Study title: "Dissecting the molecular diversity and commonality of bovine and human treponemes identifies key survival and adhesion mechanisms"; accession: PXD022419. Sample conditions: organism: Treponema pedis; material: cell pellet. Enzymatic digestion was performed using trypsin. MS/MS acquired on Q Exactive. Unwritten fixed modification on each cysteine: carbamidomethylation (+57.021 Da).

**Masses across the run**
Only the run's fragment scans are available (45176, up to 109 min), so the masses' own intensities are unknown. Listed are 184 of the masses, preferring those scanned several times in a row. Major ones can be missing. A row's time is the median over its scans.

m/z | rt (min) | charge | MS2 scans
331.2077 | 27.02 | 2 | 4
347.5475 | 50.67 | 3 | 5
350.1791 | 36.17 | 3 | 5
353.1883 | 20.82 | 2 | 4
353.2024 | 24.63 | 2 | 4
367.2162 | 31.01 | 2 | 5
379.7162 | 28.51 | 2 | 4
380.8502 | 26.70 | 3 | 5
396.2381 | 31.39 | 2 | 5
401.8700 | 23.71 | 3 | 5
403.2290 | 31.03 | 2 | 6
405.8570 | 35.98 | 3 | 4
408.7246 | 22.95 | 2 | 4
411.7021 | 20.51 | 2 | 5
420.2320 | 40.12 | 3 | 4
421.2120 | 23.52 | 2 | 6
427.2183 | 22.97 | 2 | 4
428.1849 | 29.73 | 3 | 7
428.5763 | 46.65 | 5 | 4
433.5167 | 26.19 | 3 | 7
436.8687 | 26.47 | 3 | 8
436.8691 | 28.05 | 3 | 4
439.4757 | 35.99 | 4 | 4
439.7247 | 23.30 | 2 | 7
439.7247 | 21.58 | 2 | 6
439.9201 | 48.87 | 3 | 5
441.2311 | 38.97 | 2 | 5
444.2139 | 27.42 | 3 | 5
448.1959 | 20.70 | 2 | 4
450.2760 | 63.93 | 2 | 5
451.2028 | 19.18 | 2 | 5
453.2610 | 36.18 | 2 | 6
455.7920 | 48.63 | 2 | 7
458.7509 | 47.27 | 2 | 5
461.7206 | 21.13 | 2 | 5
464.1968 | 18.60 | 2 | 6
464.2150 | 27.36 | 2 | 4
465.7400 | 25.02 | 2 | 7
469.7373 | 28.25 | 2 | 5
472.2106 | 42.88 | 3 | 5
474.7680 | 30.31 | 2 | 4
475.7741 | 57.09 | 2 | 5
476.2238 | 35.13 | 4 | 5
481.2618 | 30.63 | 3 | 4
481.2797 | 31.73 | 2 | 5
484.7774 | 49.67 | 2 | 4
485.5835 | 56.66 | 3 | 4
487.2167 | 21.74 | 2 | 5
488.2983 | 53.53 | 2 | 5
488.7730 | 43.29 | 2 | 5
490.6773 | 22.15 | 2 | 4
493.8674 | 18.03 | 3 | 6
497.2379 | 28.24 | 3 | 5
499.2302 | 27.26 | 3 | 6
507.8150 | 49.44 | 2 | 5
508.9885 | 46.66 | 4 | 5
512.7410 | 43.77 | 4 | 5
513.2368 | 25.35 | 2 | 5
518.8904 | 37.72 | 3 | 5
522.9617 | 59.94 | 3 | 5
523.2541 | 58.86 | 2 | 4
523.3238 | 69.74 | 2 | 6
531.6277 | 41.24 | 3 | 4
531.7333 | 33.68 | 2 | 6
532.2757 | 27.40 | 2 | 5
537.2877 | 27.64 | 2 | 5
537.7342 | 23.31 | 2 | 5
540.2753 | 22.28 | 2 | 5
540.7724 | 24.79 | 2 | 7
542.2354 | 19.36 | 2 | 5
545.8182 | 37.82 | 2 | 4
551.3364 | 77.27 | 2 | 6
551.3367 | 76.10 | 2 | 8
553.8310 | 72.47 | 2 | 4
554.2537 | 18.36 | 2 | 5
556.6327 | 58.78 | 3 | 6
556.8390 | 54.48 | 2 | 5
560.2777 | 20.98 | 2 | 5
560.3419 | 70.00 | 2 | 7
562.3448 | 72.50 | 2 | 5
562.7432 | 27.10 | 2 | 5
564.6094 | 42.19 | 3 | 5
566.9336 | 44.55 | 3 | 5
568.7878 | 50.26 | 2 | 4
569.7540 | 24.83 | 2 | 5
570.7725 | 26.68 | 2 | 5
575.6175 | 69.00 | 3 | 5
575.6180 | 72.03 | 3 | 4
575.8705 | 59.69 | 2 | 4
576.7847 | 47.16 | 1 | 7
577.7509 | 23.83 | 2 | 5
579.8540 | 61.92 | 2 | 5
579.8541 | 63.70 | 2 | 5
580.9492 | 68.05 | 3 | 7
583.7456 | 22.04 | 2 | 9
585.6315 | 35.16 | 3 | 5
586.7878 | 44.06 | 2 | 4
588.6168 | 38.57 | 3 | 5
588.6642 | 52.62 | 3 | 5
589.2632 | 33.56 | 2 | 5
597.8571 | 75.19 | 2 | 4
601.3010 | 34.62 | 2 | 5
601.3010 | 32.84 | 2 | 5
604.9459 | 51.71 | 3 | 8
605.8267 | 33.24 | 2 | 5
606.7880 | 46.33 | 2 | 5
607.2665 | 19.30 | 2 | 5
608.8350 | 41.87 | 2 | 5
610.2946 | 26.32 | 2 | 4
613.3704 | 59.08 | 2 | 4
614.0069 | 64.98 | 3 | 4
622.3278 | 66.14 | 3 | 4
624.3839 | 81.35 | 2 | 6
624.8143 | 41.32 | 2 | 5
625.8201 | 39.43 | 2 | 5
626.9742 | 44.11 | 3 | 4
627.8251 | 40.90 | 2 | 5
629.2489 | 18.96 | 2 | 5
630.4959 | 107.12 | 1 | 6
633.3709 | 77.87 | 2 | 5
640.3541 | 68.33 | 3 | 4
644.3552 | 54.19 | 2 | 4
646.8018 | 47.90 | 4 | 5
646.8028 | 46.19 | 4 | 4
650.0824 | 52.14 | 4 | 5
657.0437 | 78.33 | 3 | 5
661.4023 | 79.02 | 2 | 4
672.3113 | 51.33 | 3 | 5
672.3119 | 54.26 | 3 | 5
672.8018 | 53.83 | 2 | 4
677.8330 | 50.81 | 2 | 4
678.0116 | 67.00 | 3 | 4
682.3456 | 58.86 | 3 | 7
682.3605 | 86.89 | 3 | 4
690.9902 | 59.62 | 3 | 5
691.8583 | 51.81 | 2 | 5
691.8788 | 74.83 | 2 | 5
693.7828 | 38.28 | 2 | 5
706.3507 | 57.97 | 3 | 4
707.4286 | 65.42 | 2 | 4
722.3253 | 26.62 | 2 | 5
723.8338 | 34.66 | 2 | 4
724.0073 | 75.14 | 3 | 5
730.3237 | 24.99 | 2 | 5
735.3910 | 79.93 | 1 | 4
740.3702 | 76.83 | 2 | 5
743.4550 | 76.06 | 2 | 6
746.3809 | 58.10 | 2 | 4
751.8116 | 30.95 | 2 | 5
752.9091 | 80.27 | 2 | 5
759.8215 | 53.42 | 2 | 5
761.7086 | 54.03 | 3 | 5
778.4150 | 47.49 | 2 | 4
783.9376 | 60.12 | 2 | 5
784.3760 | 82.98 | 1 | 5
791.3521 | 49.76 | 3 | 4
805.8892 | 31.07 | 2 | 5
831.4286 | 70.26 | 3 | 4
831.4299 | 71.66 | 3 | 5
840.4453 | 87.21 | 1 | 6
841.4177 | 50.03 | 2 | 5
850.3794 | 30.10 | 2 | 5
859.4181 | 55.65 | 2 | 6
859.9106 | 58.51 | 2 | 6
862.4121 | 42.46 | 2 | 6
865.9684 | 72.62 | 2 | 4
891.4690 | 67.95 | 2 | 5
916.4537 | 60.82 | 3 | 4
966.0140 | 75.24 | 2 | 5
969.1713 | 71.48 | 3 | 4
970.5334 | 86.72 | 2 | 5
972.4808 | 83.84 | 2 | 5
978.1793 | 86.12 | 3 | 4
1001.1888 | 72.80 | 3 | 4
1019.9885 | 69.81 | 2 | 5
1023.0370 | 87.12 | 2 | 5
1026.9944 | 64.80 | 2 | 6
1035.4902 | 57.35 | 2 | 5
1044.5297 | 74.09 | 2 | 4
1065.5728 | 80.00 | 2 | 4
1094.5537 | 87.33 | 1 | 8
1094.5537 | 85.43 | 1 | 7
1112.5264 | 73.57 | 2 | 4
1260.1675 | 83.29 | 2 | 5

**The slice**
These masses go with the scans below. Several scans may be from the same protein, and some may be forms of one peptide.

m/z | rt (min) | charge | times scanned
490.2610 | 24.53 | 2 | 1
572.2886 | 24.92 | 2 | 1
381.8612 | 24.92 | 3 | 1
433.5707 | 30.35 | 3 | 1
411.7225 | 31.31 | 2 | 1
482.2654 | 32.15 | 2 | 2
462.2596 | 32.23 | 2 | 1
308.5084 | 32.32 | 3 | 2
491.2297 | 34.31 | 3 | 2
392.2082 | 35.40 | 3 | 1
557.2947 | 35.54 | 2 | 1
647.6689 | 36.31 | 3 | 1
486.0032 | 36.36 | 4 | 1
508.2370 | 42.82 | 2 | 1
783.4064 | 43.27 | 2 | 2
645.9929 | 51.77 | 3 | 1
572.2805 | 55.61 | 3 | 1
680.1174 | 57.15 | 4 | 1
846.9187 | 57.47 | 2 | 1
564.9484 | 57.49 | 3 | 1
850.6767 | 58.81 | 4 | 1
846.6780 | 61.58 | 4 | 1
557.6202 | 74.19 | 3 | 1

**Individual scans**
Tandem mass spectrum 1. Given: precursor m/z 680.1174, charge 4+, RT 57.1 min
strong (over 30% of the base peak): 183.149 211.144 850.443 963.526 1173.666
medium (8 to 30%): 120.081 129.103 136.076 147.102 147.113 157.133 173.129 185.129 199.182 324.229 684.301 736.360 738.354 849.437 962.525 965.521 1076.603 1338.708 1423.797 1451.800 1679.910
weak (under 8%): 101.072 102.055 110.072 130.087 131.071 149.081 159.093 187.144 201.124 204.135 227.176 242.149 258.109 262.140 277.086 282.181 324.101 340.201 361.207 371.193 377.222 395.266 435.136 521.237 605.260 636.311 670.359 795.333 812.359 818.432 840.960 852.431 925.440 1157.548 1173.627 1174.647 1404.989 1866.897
Suggested sequence: KKEPISIAYHGNIVELLQYCVDK (prob. 0.99)
From: Urocanate hydratase (hutU, S5ZXF6, Treponema pedis)
Explained peaks: 101.072 imm(Q), 102.055 imm(E), 110.072 imm(H), 129.103 b2(2+), 130.087 y1-17, 136.076 imm(Y), 147.113 y1, 242.149 b4(2+), 262.140 y2, 361.207 y3, 521.237 y4, 684.301 y5, 795.333 y6-17, 812.359 y6, 925.440 y7, 1338.708 b12, 1423.797 a13, 1451.800 b13, 1679.910 b15
Likely also present: LAPIIITEEMVK, charge 2, m/z 678.89; its peaks: 185.129 b2, 282.181 b3, 377.222 y3, 395.266 b4, 849.437 y7, 962.525 y8

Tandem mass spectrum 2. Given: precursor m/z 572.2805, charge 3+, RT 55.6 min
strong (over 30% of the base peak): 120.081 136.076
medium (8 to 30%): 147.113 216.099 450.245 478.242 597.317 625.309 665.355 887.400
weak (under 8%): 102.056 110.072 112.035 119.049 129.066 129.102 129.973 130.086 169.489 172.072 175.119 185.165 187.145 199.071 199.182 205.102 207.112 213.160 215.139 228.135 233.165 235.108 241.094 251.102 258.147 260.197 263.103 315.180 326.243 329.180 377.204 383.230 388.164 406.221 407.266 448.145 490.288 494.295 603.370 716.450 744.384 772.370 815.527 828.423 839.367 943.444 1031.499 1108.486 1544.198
Suggested sequence: RGTYFFDYGNSFLK (prob. 0.99)
From: Urocanate hydratase (hutU, S5ZXF6, Treponema pedis)
Explained peaks: 120.081 imm(F), 129.102 y1-18, 130.086 y1-17, 136.076 imm(Y), 147.113 y1, 172.072 internal-GN, 207.112 internal-SF-28, 235.108 internal-SF, 260.197 y2, 263.103 internal-FD, 315.180 b3, 407.266 y3, 450.245 a4, 478.242 b4, 494.295 y4, 597.317 a5, 625.309 b5, 665.355 y6, 744.384 a6, 772.370 b6, 828.423 y7, 887.400 b7, 943.444 y8
Likely also present: TNLVILLTEK, charge 2, m/z 572.35; its peaks: 216.099 b2, 329.180 b3, 377.204 y3, 490.288 y4, 603.370 y5, 716.450 y6, 815.527 y7

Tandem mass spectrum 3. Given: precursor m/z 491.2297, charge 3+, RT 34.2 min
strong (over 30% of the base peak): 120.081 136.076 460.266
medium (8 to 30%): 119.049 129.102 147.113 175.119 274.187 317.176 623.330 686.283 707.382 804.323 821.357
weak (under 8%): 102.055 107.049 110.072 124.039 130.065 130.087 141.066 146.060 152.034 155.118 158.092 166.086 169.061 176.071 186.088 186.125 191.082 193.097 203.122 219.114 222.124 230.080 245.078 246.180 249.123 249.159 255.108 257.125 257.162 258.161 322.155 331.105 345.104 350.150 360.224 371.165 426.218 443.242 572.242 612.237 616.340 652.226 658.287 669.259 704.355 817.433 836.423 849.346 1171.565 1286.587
Suggested sequence: GQDRDNYYWVR (prob. 0.99)
From: Urocanate hydratase (hutU, S5ZXF6, Treponema pedis)
Explained peaks: 136.076 imm(Y), 158.092 a2, 169.061 b2-17, 175.119 y1, 186.088 b2, 222.124 y3-17(2+), 257.162 y2-17, 274.187 y2, 322.155 internal-YW-28, 350.150 internal-YW, 443.242 y3-17, 460.266 y3, 572.242 b5, 623.330 y4, 658.287 a6, 669.259 b6-17, 686.283 b6, 821.357 a7, 849.346 b7, 1171.565 y8, 1286.587 y9

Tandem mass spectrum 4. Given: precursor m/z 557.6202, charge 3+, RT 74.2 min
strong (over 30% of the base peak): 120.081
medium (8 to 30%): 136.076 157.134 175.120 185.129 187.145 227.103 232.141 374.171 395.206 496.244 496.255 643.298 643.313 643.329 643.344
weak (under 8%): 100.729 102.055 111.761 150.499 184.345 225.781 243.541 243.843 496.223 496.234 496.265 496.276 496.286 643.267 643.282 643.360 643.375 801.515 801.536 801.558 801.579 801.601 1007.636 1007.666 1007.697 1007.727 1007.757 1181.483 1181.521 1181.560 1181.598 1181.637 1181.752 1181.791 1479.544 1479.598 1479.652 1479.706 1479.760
Suggested sequence: LAPEFLDELFTYGR (prob. 0.90)
From: Urocanate hydratase (hutU, S5ZXF6, Treponema pedis)
Explained peaks: 102.055 imm(E), 120.081 imm(F), 136.076 imm(Y), 157.134 a2, 175.120 y1, 185.129 b2, 227.103 internal-PE, 232.141 y2, 374.171 internal-PEF, 395.206 y3, 496.244 y12(3+), 496.255 y4, 643.313 y5

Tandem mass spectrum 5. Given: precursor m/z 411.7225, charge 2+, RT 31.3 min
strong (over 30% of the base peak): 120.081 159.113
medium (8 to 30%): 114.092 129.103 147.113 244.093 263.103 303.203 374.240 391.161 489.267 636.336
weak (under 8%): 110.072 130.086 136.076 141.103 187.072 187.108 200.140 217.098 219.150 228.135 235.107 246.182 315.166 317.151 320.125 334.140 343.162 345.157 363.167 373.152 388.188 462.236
Suggested sequence: SVFDAGVK (prob. 0.99)
From: Urocanate hydratase (hutU, S5ZXF6, Treponema pedis)
Explained peaks: 120.081 imm(F), 129.103 y1-18, 130.086 y1-17, 147.113 y1, 159.113 a2, 187.072 internal-DA, 187.108 b2, 228.135 internal-AGV, 235.107 internal-FD-28, 244.093 internal-DAG, 246.182 y2, 263.103 internal-FD, 303.203 y3, 334.140 internal-FDA, 343.162 internal-DAGV, 374.240 y4, 391.161 internal-FDAG, 489.267 y5, 636.336 y6

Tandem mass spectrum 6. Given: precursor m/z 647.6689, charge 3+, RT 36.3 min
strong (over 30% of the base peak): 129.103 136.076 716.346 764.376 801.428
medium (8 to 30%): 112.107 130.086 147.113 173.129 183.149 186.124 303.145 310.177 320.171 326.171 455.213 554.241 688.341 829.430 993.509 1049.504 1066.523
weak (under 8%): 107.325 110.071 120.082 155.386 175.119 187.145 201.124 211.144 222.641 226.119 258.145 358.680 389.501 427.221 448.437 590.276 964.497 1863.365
Suggested sequence: YRPQGNIYGKPIDEYK (prob. 0.99)
From: Urocanate hydratase (hutU, S5ZXF6, Treponema pedis)
Explained peaks: 129.103 y1-18, 130.086 y1-17, 136.076 imm(Y), 147.113 y1, 183.149 internal-PI-28, 186.124 internal-GK, 211.144 internal-PI, 226.119 internal-PQ, 303.145 b2-17, 310.177 y2, 320.171 b2, 326.171 internal-PID, 358.680 b6(2+), 455.213 internal-PIDE, 554.241 y4, 716.346 b6, 764.376 y6, 829.430 b7, 1049.504 b9

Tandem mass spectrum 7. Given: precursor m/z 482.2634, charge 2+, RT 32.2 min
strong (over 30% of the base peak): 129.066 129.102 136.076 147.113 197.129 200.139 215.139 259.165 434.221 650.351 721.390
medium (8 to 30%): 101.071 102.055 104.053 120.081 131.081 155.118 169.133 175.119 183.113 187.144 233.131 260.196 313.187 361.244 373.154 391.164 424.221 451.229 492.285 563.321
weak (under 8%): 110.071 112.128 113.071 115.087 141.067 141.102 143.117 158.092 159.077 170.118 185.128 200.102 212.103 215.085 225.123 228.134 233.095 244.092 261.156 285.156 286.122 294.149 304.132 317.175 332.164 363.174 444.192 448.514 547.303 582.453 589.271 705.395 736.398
Suggested sequence: EIASAMTIK (prob. 0.99)
From: Urocanate hydratase (hutU, S5ZXF6, Treponema pedis)
Explained peaks: 102.055 a1, 104.053 imm(M), 129.102 y1-18, 147.113 y1, 215.139 a2, 225.123 b2-18, 260.196 y2, 286.122 internal-AMT-18, 304.132 internal-AMT, 361.244 y3, 391.164 internal-SAMT, 492.285 y4, 563.321 y5, 650.351 y6, 721.390 y7

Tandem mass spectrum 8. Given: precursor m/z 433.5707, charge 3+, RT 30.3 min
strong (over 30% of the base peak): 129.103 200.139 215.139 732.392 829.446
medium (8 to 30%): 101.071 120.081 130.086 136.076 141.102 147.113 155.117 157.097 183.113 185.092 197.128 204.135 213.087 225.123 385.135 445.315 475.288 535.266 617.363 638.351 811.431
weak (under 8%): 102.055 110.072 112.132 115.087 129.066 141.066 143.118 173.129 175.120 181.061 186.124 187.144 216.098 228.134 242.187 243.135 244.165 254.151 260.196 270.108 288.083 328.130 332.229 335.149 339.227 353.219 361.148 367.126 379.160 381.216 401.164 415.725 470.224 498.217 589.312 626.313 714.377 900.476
Suggested sequence: ELGVAPDGDLKGK (prob. 0.99)
From: Urocanate hydratase (hutU, S5ZXF6, Treponema pedis)
Explained peaks: 102.055 a1, 129.103 y1-18, 130.086 y1-17, 147.113 y1, 186.124 y2-18, 204.135 y2, 215.139 a2, 225.123 b2-18, 228.134 internal-GVA, 243.135 b2, 270.108 internal-PDG, 288.083 internal-DGD, 332.229 y3, 381.216 b4-18, 385.135 internal-PDGD, 401.164 internal-DGDL, 445.315 y4, 498.217 internal-PDGDL, 617.363 y6, 626.313 internal-PDGDLK, 714.377 y7-18, 732.392 y7, 811.431 y8-18, 829.446 y8, 900.476 y9

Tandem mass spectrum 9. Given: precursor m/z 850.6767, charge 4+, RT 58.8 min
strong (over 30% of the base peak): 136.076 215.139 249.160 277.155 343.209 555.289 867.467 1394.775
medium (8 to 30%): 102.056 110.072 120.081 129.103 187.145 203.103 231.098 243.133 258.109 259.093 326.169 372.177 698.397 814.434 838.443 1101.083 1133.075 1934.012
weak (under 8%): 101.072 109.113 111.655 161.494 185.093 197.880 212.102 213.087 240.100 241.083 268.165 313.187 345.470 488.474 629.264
Suggested sequence: YLEELTEEQTLVM(ox)ESGHPLGLFPSKPDAPR (prob. 0.60)
From: Urocanate hydratase (hutU, S5ZXF6, Treponema pedis), if the peptide is right
Explained peaks: 101.072 imm(Q), 102.056 imm(E), 110.072 imm(H), 120.081 imm(F), 136.076 imm(Y), 185.093 internal-PS, 187.145 internal-LT-28, 203.103 internal-TE-28, 213.087 internal-PD, 215.139 internal-LT, 231.098 internal-TE, 241.083 internal-EE-18, 243.133 internal-LE, 249.160 a2, 258.109 internal-EQ, 259.093 internal-EE, 268.165 internal-PLG, 277.155 b2, 313.187 internal-PSK, 343.209 y3, 372.177 internal-LEE, 555.289 y5, 838.443 y16(2+), 867.467 y8, 1101.083 y21-64(2+), 1133.075 y21(2+), 1394.775 y13

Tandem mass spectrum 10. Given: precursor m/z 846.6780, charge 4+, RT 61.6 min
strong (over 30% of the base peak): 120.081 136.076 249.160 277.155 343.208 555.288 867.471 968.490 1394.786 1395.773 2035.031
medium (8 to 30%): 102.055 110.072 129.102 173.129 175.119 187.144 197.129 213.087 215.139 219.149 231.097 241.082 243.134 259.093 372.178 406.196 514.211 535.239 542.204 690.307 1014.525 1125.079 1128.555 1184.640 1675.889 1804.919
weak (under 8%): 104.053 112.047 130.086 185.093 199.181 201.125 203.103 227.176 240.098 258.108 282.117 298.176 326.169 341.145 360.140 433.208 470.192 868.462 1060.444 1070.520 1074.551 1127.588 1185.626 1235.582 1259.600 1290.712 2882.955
Suggested sequence: YLEELTEEQTLVMESGHPLGLFPSKPDAPR (prob. 0.99)
From: Urocanate hydratase (hutU, S5ZXF6, Treponema pedis)
Explained peaks: 102.055 imm(E), 104.053 imm(M), 110.072 imm(H), 120.081 imm(F), 136.076 imm(Y), 175.119 y1, 185.093 internal-PS, 187.144 internal-LT-28, 197.129 internal-LT-18, 203.103 internal-TE-28, 213.087 internal-PD, 215.139 internal-LT, 231.097 internal-TE, 240.098 internal-EQ-18, 241.082 internal-EE-18, 243.134 internal-LE, 249.160 a2, 258.108 internal-EQ, 259.093 internal-EE, 277.155 b2, 282.117 internal-SGH, 343.208 y3, 360.140 internal-TEE, 372.178 internal-LEE, 406.196 b3, 535.239 b4, 555.288 y5, 867.471 y8, 968.490 y18(2+), 1014.525 y9, 1070.520 b29(3+), 1074.551 y20(2+), 1125.079 y21(2+), 1184.640 y11, 1394.786 y13, 1675.889 y16, 1804.919 y17, 2035.031 y19

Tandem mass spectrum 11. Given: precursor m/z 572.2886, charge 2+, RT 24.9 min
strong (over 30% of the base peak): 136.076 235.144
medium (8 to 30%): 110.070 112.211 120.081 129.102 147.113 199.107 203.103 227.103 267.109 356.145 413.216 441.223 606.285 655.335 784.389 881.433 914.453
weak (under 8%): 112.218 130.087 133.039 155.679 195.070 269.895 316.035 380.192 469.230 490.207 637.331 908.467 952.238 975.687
Suggested sequence: YVPEELHEK (prob. 0.99)
From: Urocanate hydratase (hutU, S5ZXF6, Treponema pedis)
Explained peaks: 110.070 imm(H), 129.102 y1-18, 130.087 y1-17, 136.076 imm(Y), 147.113 y1, 199.107 internal-PE-28, 227.103 internal-PE, 235.144 a2, 267.109 internal-HE, 356.145 internal-PEE, 380.192 internal-ELH, 413.216 y3, 441.223 y7(2+), 469.230 internal-PEEL, 606.285 internal-PEELH, 637.331 y5-18, 655.335 y5, 784.389 y6, 881.433 y7

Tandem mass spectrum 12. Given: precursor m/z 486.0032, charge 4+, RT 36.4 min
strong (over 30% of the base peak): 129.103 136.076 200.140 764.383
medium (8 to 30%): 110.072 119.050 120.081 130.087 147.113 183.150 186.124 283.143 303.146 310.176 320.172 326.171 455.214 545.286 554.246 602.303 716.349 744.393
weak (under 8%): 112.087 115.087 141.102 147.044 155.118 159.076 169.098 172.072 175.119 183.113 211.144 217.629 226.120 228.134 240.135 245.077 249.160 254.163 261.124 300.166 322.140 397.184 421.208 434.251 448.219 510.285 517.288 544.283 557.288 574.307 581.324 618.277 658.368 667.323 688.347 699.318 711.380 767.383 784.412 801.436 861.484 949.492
Same neutral mass as scan 6, in a different charge state and at about the same time. Recurring here: that scan's b2, b6, y1, y2, y4 and y6.
Suggested sequence: YRPQGNIYGKPIDEYK (prob. 0.99)
From: Urocanate hydratase (hutU, S5ZXF6, Treponema pedis)
Explained peaks: 112.087 imm(R-17), 129.103 y1-18, 130.087 y1-17, 136.076 imm(Y), 147.113 y1, 172.072 internal-GN, 183.150 internal-PI-28, 186.124 internal-GK, 200.140 internal-NI-28, 211.144 internal-PI, 226.120 internal-PQ, 228.134 internal-NI, 245.077 internal-DE, 254.163 internal-RP, 303.146 b2-17, 310.176 y2, 320.172 b2, 326.171 internal-PID, 397.184 internal-PQGN, 421.208 y3-18, 448.219 internal-GNIY, 455.214 internal-PIDE, 517.288 a4, 545.286 b4, 554.246 y4, 574.307 a5, 602.303 b5, 618.277 internal-PIDEY, 667.323 y5, 699.318 b6-17, 716.349 b6, 764.383 y6, 949.492 y8

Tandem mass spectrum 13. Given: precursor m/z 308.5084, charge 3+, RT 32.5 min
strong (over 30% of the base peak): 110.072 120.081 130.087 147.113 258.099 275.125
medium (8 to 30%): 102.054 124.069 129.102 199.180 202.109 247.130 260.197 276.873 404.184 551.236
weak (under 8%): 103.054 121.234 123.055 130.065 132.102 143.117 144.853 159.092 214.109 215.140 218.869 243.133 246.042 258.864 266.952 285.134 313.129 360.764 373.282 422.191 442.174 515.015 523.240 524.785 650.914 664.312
Suggested sequence: HHFELIK (prob. 0.99)
From: Urocanate hydratase (hutU, S5ZXF6, Treponema pedis)
Explained peaks: 102.054 imm(E), 110.072 imm(H), 120.081 imm(F), 129.102 y1-18, 130.087 y1-17, 147.113 y1, 215.140 internal-EL-28, 243.133 internal-EL, 247.130 a2, 260.197 y2, 275.125 b2, 285.134 internal-HF, 373.282 y3, 404.184 b3-18, 422.191 b3, 523.240 a4, 551.236 b4

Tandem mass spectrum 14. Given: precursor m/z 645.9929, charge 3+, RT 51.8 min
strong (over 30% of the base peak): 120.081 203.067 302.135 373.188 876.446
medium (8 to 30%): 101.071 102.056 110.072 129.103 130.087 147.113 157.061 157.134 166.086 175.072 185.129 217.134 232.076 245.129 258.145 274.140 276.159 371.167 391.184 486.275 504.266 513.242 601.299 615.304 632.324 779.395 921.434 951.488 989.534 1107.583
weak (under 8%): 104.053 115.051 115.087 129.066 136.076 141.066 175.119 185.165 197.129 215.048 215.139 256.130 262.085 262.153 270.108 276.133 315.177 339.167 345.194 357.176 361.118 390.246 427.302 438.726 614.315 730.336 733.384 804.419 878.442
Suggested sequence: ACEIANAVGVFAEVDKSR (prob. 0.90)
From: Urocanate hydratase (hutU, S5ZXF6, Treponema pedis)
Explained peaks: 102.056 imm(E), 120.081 imm(F), 175.119 y1, 232.076 b2, 245.129 y2-17, 262.153 y2, 361.118 b3, 390.246 y3, 733.384 y6, 804.419 y7, 951.488 y8, 1107.583 y10
Likely also present: SDVLPFQIDEK, charge 2, m/z 645.83; its peaks: 147.113 y1, 203.067 b2, 302.135 b3, 391.184 y3, 504.266 y4, 632.324 y5, 779.395 y6, 876.446 y7, 989.534 y8

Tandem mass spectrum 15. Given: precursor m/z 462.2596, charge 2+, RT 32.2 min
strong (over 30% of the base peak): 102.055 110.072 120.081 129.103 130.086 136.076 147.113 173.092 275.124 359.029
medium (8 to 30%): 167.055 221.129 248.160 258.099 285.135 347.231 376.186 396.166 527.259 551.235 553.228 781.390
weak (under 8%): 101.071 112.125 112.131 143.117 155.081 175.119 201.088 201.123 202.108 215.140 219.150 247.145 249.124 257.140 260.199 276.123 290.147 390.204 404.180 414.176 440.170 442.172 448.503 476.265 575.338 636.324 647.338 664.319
The same neutral mass as scan 13, at another charge and at about the same time. The peaks in common include that scan's b2, b4, y1 and y2.
Suggested sequence: HHFELIK (prob. 0.80)
From: Urocanate hydratase (hutU, S5ZXF6, Treponema pedis), if the peptide is right
Explained peaks: 102.055 imm(E), 110.072 imm(H), 120.081 imm(F), 129.103 y1-18, 130.086 y1-17, 147.113 y1, 257.140 internal-HF-28, 260.199 y2, 275.124 b2, 276.123 b4(2+), 285.135 internal-HF, 390.204 internal-FEL, 396.166 internal-HFE-18, 404.180 b3-18, 414.176 internal-HFE, 527.259 internal-HFEL, 551.235 b4, 636.324 a5, 664.319 b5

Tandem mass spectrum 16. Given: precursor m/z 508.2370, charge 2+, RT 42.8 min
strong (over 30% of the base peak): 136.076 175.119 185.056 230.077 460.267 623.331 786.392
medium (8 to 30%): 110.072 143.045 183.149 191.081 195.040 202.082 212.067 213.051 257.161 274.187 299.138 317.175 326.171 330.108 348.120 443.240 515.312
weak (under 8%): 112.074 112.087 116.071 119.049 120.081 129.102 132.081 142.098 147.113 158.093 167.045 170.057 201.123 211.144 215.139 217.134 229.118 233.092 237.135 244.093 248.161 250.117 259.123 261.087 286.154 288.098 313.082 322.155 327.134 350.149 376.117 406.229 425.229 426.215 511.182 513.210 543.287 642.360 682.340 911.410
Against scan 3, the neutral mass is about 456.21 Da lighter. The peaks in common include that scan's y1, y2, y3 and y4. Moved by the same mass: that scan's b6 to 230.077 (b2 here).
Suggested sequence: DNYYWVR (prob. 0.99)
From: Urocanate hydratase (hutU, S5ZXF6, Treponema pedis)
Explained peaks: 112.087 imm(R-17), 136.076 imm(Y), 158.093 y1-17, 175.119 y1, 202.082 a2, 212.067 b2-18, 213.051 b2-17, 230.077 b2, 257.161 y2-17, 274.187 y2, 286.154 internal-WV, 299.138 internal-YY-28, 322.155 internal-YW-28, 327.134 internal-YY, 350.149 internal-YW, 376.117 b3-17, 443.240 y3-17, 460.267 y3, 513.210 internal-YYW, 623.331 y4, 786.392 y5

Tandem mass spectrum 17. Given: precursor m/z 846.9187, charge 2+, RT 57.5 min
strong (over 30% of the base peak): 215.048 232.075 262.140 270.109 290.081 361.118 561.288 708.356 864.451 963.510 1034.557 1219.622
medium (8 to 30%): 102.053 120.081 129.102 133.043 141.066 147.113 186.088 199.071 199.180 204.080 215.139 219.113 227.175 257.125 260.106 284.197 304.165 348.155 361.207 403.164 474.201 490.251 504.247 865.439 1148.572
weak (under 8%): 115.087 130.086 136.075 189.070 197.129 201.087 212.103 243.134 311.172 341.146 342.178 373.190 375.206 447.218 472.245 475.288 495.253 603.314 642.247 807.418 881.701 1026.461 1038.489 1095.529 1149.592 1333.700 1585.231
Relative to scan 14, this peptide measures about 243.13 Da lighter. The peaks in common include that scan's b2 and b3. Moved by the same mass: scan 14's y3 to 147.113 (y1 here), y6 to 490.251 (y4 here), y7 to 561.288 (y5 here), y8 to 708.356 (y6 here), y10 to 864.451 (y8 here).
Suggested sequence: ACEIANAVGVFAEVDK (prob. 0.99)
From: Urocanate hydratase (hutU, S5ZXF6, Treponema pedis)
Explained peaks: 120.081 imm(F), 129.102 y1-18, 130.086 y1-17, 133.043 imm(C(cam)), 147.113 y1, 186.088 internal-AN, 201.087 internal-AE, 204.080 a2, 215.139 internal-EI-28, 219.113 internal-FA, 232.075 b2, 243.134 internal-EI, 257.125 internal-ANA, 262.140 y2, 290.081 internal-CE, 304.165 internal-GVF, 342.178 internal-NAVG, 348.155 internal-FAE, 361.118 b3, 361.207 y3, 403.164 internal-CEI, 472.245 y4-18, 474.201 b4, 490.251 y4, 561.288 y5, 642.247 b6-17, 708.356 y6, 807.418 y7, 864.451 y8, 963.510 y9, 1034.557 y10, 1219.622 y12

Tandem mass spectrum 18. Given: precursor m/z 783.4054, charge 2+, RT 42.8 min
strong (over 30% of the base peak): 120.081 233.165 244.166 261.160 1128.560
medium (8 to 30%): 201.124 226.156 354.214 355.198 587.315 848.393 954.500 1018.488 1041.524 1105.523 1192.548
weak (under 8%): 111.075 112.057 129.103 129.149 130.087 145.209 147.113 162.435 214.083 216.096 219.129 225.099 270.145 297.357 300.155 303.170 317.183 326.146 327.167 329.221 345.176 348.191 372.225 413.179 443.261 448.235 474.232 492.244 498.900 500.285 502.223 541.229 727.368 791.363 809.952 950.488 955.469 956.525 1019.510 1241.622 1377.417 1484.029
Suggested sequence: LFISSGLGGM(ox)SGAQPK (prob. 0.99)
From: Urocanate hydratase (hutU, S5ZXF6, Treponema pedis)
Explained peaks: 120.081 imm(F), 129.103 y1-18, 130.087 y1-17, 147.113 y1, 201.124 internal-IS, 216.096 internal-SGA, 226.156 y2-18, 233.165 a2, 244.166 y2, 261.160 b2, 345.176 internal-ISSG, 348.191 internal-FIS, 354.214 y3-18, 355.198 y3-17, 372.225 y3, 443.261 y4, 500.285 y5, 587.315 y6, 727.368 y8-64, 791.363 y8, 848.393 y9, 954.500 y11-64, 1018.488 y11, 1105.523 y12, 1128.560 y13-64, 1192.548 y13

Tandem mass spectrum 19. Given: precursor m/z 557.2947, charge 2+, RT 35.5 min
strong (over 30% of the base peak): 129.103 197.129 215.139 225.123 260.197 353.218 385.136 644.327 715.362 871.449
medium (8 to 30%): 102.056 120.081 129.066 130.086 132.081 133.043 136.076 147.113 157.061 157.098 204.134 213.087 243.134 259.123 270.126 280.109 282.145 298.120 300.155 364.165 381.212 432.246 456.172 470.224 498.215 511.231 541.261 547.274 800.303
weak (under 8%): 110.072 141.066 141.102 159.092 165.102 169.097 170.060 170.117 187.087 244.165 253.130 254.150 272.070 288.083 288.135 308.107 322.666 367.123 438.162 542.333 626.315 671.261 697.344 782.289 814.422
Relative to scan 8, the neutral mass is about 185.12 Da lighter. The peaks in common include scan 8's b2 and y1. Shifted by that mass: scan 8's y4 to 260.197 (y2 here), y6 to 432.246 (y4 here), y7 to 547.274 (y5 here), y8 to 644.327 (y6 here), y9 to 715.362 (y7 here).
Suggested sequence: ELGVAPDGDLK (prob. 0.99)
From: Urocanate hydratase (hutU, S5ZXF6, Treponema pedis)
Explained peaks: 102.056 a1, 129.103 y1-18, 130.086 y1-17, 141.102 internal-AP-28, 147.113 y1, 157.098 internal-GV, 169.097 internal-AP, 213.087 internal-PD, 215.139 a2, 225.123 b2-18, 243.134 b2, 260.197 y2, 282.145 b3-18, 288.083 internal-DGD, 300.155 b3, 322.666 y6(2+), 381.212 b4-18, 385.136 internal-PDGD, 432.246 y4, 547.274 y5, 626.315 y6-18, 644.327 y6, 715.362 y7, 871.449 y9
Likely also present: EWECFCGK, charge 2, m/z 558.22; its peaks: 204.134 y2, 364.165 y3, 511.231 y4, 671.261 y5, 800.303 y6

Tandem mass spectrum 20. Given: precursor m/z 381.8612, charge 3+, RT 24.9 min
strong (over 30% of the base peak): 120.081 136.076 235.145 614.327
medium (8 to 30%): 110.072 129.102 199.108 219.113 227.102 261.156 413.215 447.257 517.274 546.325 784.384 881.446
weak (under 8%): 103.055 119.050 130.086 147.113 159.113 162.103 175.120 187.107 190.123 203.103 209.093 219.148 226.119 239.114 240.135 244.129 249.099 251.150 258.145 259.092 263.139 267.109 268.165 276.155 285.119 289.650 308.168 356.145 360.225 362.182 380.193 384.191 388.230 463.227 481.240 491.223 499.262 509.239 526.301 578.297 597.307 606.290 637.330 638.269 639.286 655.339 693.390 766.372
The same neutral mass as scan 11, at another charge and at about the same time. Shared peaks include scan 11's y1, y3, y5, y6 and y7.
Suggested sequence: YVPEELHEK (prob. 0.99)
From: Urocanate hydratase (hutU, S5ZXF6, Treponema pedis)
Explained peaks: 110.072 imm(H), 129.102 y1-18, 130.086 y1-17, 136.076 imm(Y), 147.113 y1, 199.108 internal-PE-28, 209.093 internal-PE-18, 227.102 internal-PE, 235.145 a2, 239.114 internal-HE-28, 249.099 internal-HE-18, 251.150 internal-LH, 258.145 y2-18, 259.092 internal-EE, 263.139 b2, 267.109 internal-HE, 276.155 y2, 356.145 internal-PEE, 362.182 internal-ELH-18, 380.193 internal-ELH, 413.215 y3, 509.239 internal-EELH, 526.301 y4, 606.290 internal-PEELH, 637.330 y5-18, 655.339 y5, 766.372 y6-18, 784.384 y6, 881.446 y7
Likely also present: AFVSVNK, charge 2, m/z 382.72; its peaks: 219.113 b2, 261.156 y2, 360.225 y3, 447.257 y4, 546.325 y5, 693.390 y6

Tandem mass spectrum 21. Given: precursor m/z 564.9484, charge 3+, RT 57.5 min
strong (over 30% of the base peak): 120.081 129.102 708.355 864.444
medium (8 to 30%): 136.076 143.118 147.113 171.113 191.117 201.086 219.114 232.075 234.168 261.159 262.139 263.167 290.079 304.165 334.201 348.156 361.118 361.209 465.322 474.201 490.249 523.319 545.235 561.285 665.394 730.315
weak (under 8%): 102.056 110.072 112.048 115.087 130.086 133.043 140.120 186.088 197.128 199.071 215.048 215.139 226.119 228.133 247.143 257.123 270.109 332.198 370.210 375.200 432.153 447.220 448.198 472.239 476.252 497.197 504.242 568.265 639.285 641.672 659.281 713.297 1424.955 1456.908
Same neutral mass as scan 17, in a different charge state and at about the same time. Recurring here: that scan's b4, y1, y2, y3, y4, y5, y6 and y8.
Suggested sequence: ACEIANAVGVFAEVDK (prob. 0.99)
From: Urocanate hydratase (hutU, S5ZXF6, Treponema pedis)
Explained peaks: 102.056 imm(E), 120.081 imm(F), 129.102 y1-18, 130.086 y1-17, 133.043 imm(C(cam)), 143.118 internal-AV-28, 147.113 y1, 171.113 internal-AV, 186.088 internal-AN, 191.117 internal-FA-28, 201.086 internal-AE, 219.114 internal-FA, 228.133 internal-AVG, 232.075 b2, 247.143 internal-VF, 257.123 internal-ANA, 262.139 y2, 290.079 internal-CE, 304.165 internal-GVF, 348.156 internal-FAE, 361.118 b3, 361.209 y3, 370.210 internal-IANA, 375.200 internal-GVFA, 447.220 internal-VFAE, 472.239 y4-18, 474.201 b4, 490.249 y4, 545.235 b5, 561.285 y5, 659.281 b6, 708.355 y6, 713.297 b7-17, 730.315 b7, 864.444 y8

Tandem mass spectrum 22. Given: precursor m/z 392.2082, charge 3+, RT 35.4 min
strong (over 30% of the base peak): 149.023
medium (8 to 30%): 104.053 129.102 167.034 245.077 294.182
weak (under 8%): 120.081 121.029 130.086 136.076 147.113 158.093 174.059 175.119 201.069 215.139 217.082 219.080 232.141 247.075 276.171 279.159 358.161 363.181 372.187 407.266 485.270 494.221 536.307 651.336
Suggested sequence: KGEIGPVMMGR (prob. 0.85)
From: Urocanate hydratase (hutU, S5ZXF6, Treponema pedis)
Explained peaks: 104.053 imm(M), 158.093 y1-17, 175.119 y1, 232.141 y2, 363.181 y3, 485.270 b5, 494.221 y4

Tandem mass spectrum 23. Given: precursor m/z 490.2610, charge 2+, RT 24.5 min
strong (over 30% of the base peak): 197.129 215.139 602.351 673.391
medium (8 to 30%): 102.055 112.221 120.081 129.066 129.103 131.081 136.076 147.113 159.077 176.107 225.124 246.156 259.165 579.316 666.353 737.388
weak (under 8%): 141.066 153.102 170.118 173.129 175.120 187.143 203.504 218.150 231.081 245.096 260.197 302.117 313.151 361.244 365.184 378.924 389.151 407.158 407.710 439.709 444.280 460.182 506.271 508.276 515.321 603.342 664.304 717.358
Against scan 7, the neutral mass is about 16.00 Da heavier. Recurring here: that scan's y1, y2 and y3. Moved by the same mass: scan 7's y4 to 508.276, y5 to 579.316, y6 to 666.353, y7 to 737.388.
Suggested sequence: EIASAM(ox)TIK (prob. 0.99)
From: Urocanate hydratase (hutU, S5ZXF6, Treponema pedis)
Explained peaks: 102.055 a1, 129.103 y1-18, 147.113 y1, 215.139 a2, 225.124 b2-18, 260.197 y2, 361.244 y3, 407.158 internal-SAM(ox)T, 444.280 y4-64, 508.276 y4, 515.321 y5-64, 579.316 y5, 602.351 y6-64, 666.353 y6, 673.391 y7-64, 737.388 y7

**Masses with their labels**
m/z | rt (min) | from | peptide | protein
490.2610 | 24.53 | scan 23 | EIASAM(ox)TIK | hutU
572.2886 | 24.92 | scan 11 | YVPEELHEK | hutU
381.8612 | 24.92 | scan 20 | YVPEELHEK | hutU
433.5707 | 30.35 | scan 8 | ELGVAPDGDLKGK | hutU
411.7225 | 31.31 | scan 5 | SVFDAGVK | hutU
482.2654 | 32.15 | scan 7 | EIASAMTIK | hutU
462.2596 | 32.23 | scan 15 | HHFELIK (uncertain) | hutU, if the peptide is right
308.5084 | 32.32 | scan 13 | HHFELIK | hutU
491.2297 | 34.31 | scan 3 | GQDRDNYYWVR | hutU
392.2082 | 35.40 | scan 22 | KGEIGPVMMGR | hutU
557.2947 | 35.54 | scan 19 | ELGVAPDGDLK | hutU
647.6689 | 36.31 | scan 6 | YRPQGNIYGKPIDEYK | hutU
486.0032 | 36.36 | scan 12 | YRPQGNIYGKPIDEYK | hutU
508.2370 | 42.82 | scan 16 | DNYYWVR | hutU
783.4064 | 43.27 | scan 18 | LFISSGLGGM(ox)SGAQPK | hutU
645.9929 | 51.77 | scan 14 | ACEIANAVGVFAEVDKSR | hutU
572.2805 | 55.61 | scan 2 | RGTYFFDYGNSFLK | hutU
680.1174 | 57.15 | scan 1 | KKEPISIAYHGNIVELLQYCVDK | hutU
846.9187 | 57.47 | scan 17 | ACEIANAVGVFAEVDK | hutU
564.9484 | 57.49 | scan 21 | ACEIANAVGVFAEVDK | hutU
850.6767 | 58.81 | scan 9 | YLEELTEEQTLVM(ox)ESGHPLGLFPSKPDAPR (uncertain) | hutU, if the peptide is right
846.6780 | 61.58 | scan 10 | YLEELTEEQTLVMESGHPLGLFPSKPDAPR | hutU
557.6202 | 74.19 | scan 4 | LAPEFLDELFTYGR | hutU

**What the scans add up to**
- Scans 1, 2, 3, 4, 5, 6, 7, 8, 10, 11, 12, 13, 14, 16, 17, 18, 19, 20, 21, 22 and 23: 17 peptides of Urocanate hydratase (hutU, S5ZXF6, Treponema pedis). These scans cover residues 6-14, 54-76, 82-97, 147-176, 236-282, 312-334, 386-392, 397-418, 482-492 and 528-538 of its 675 residues. Scans 9 and 15 may belong here too.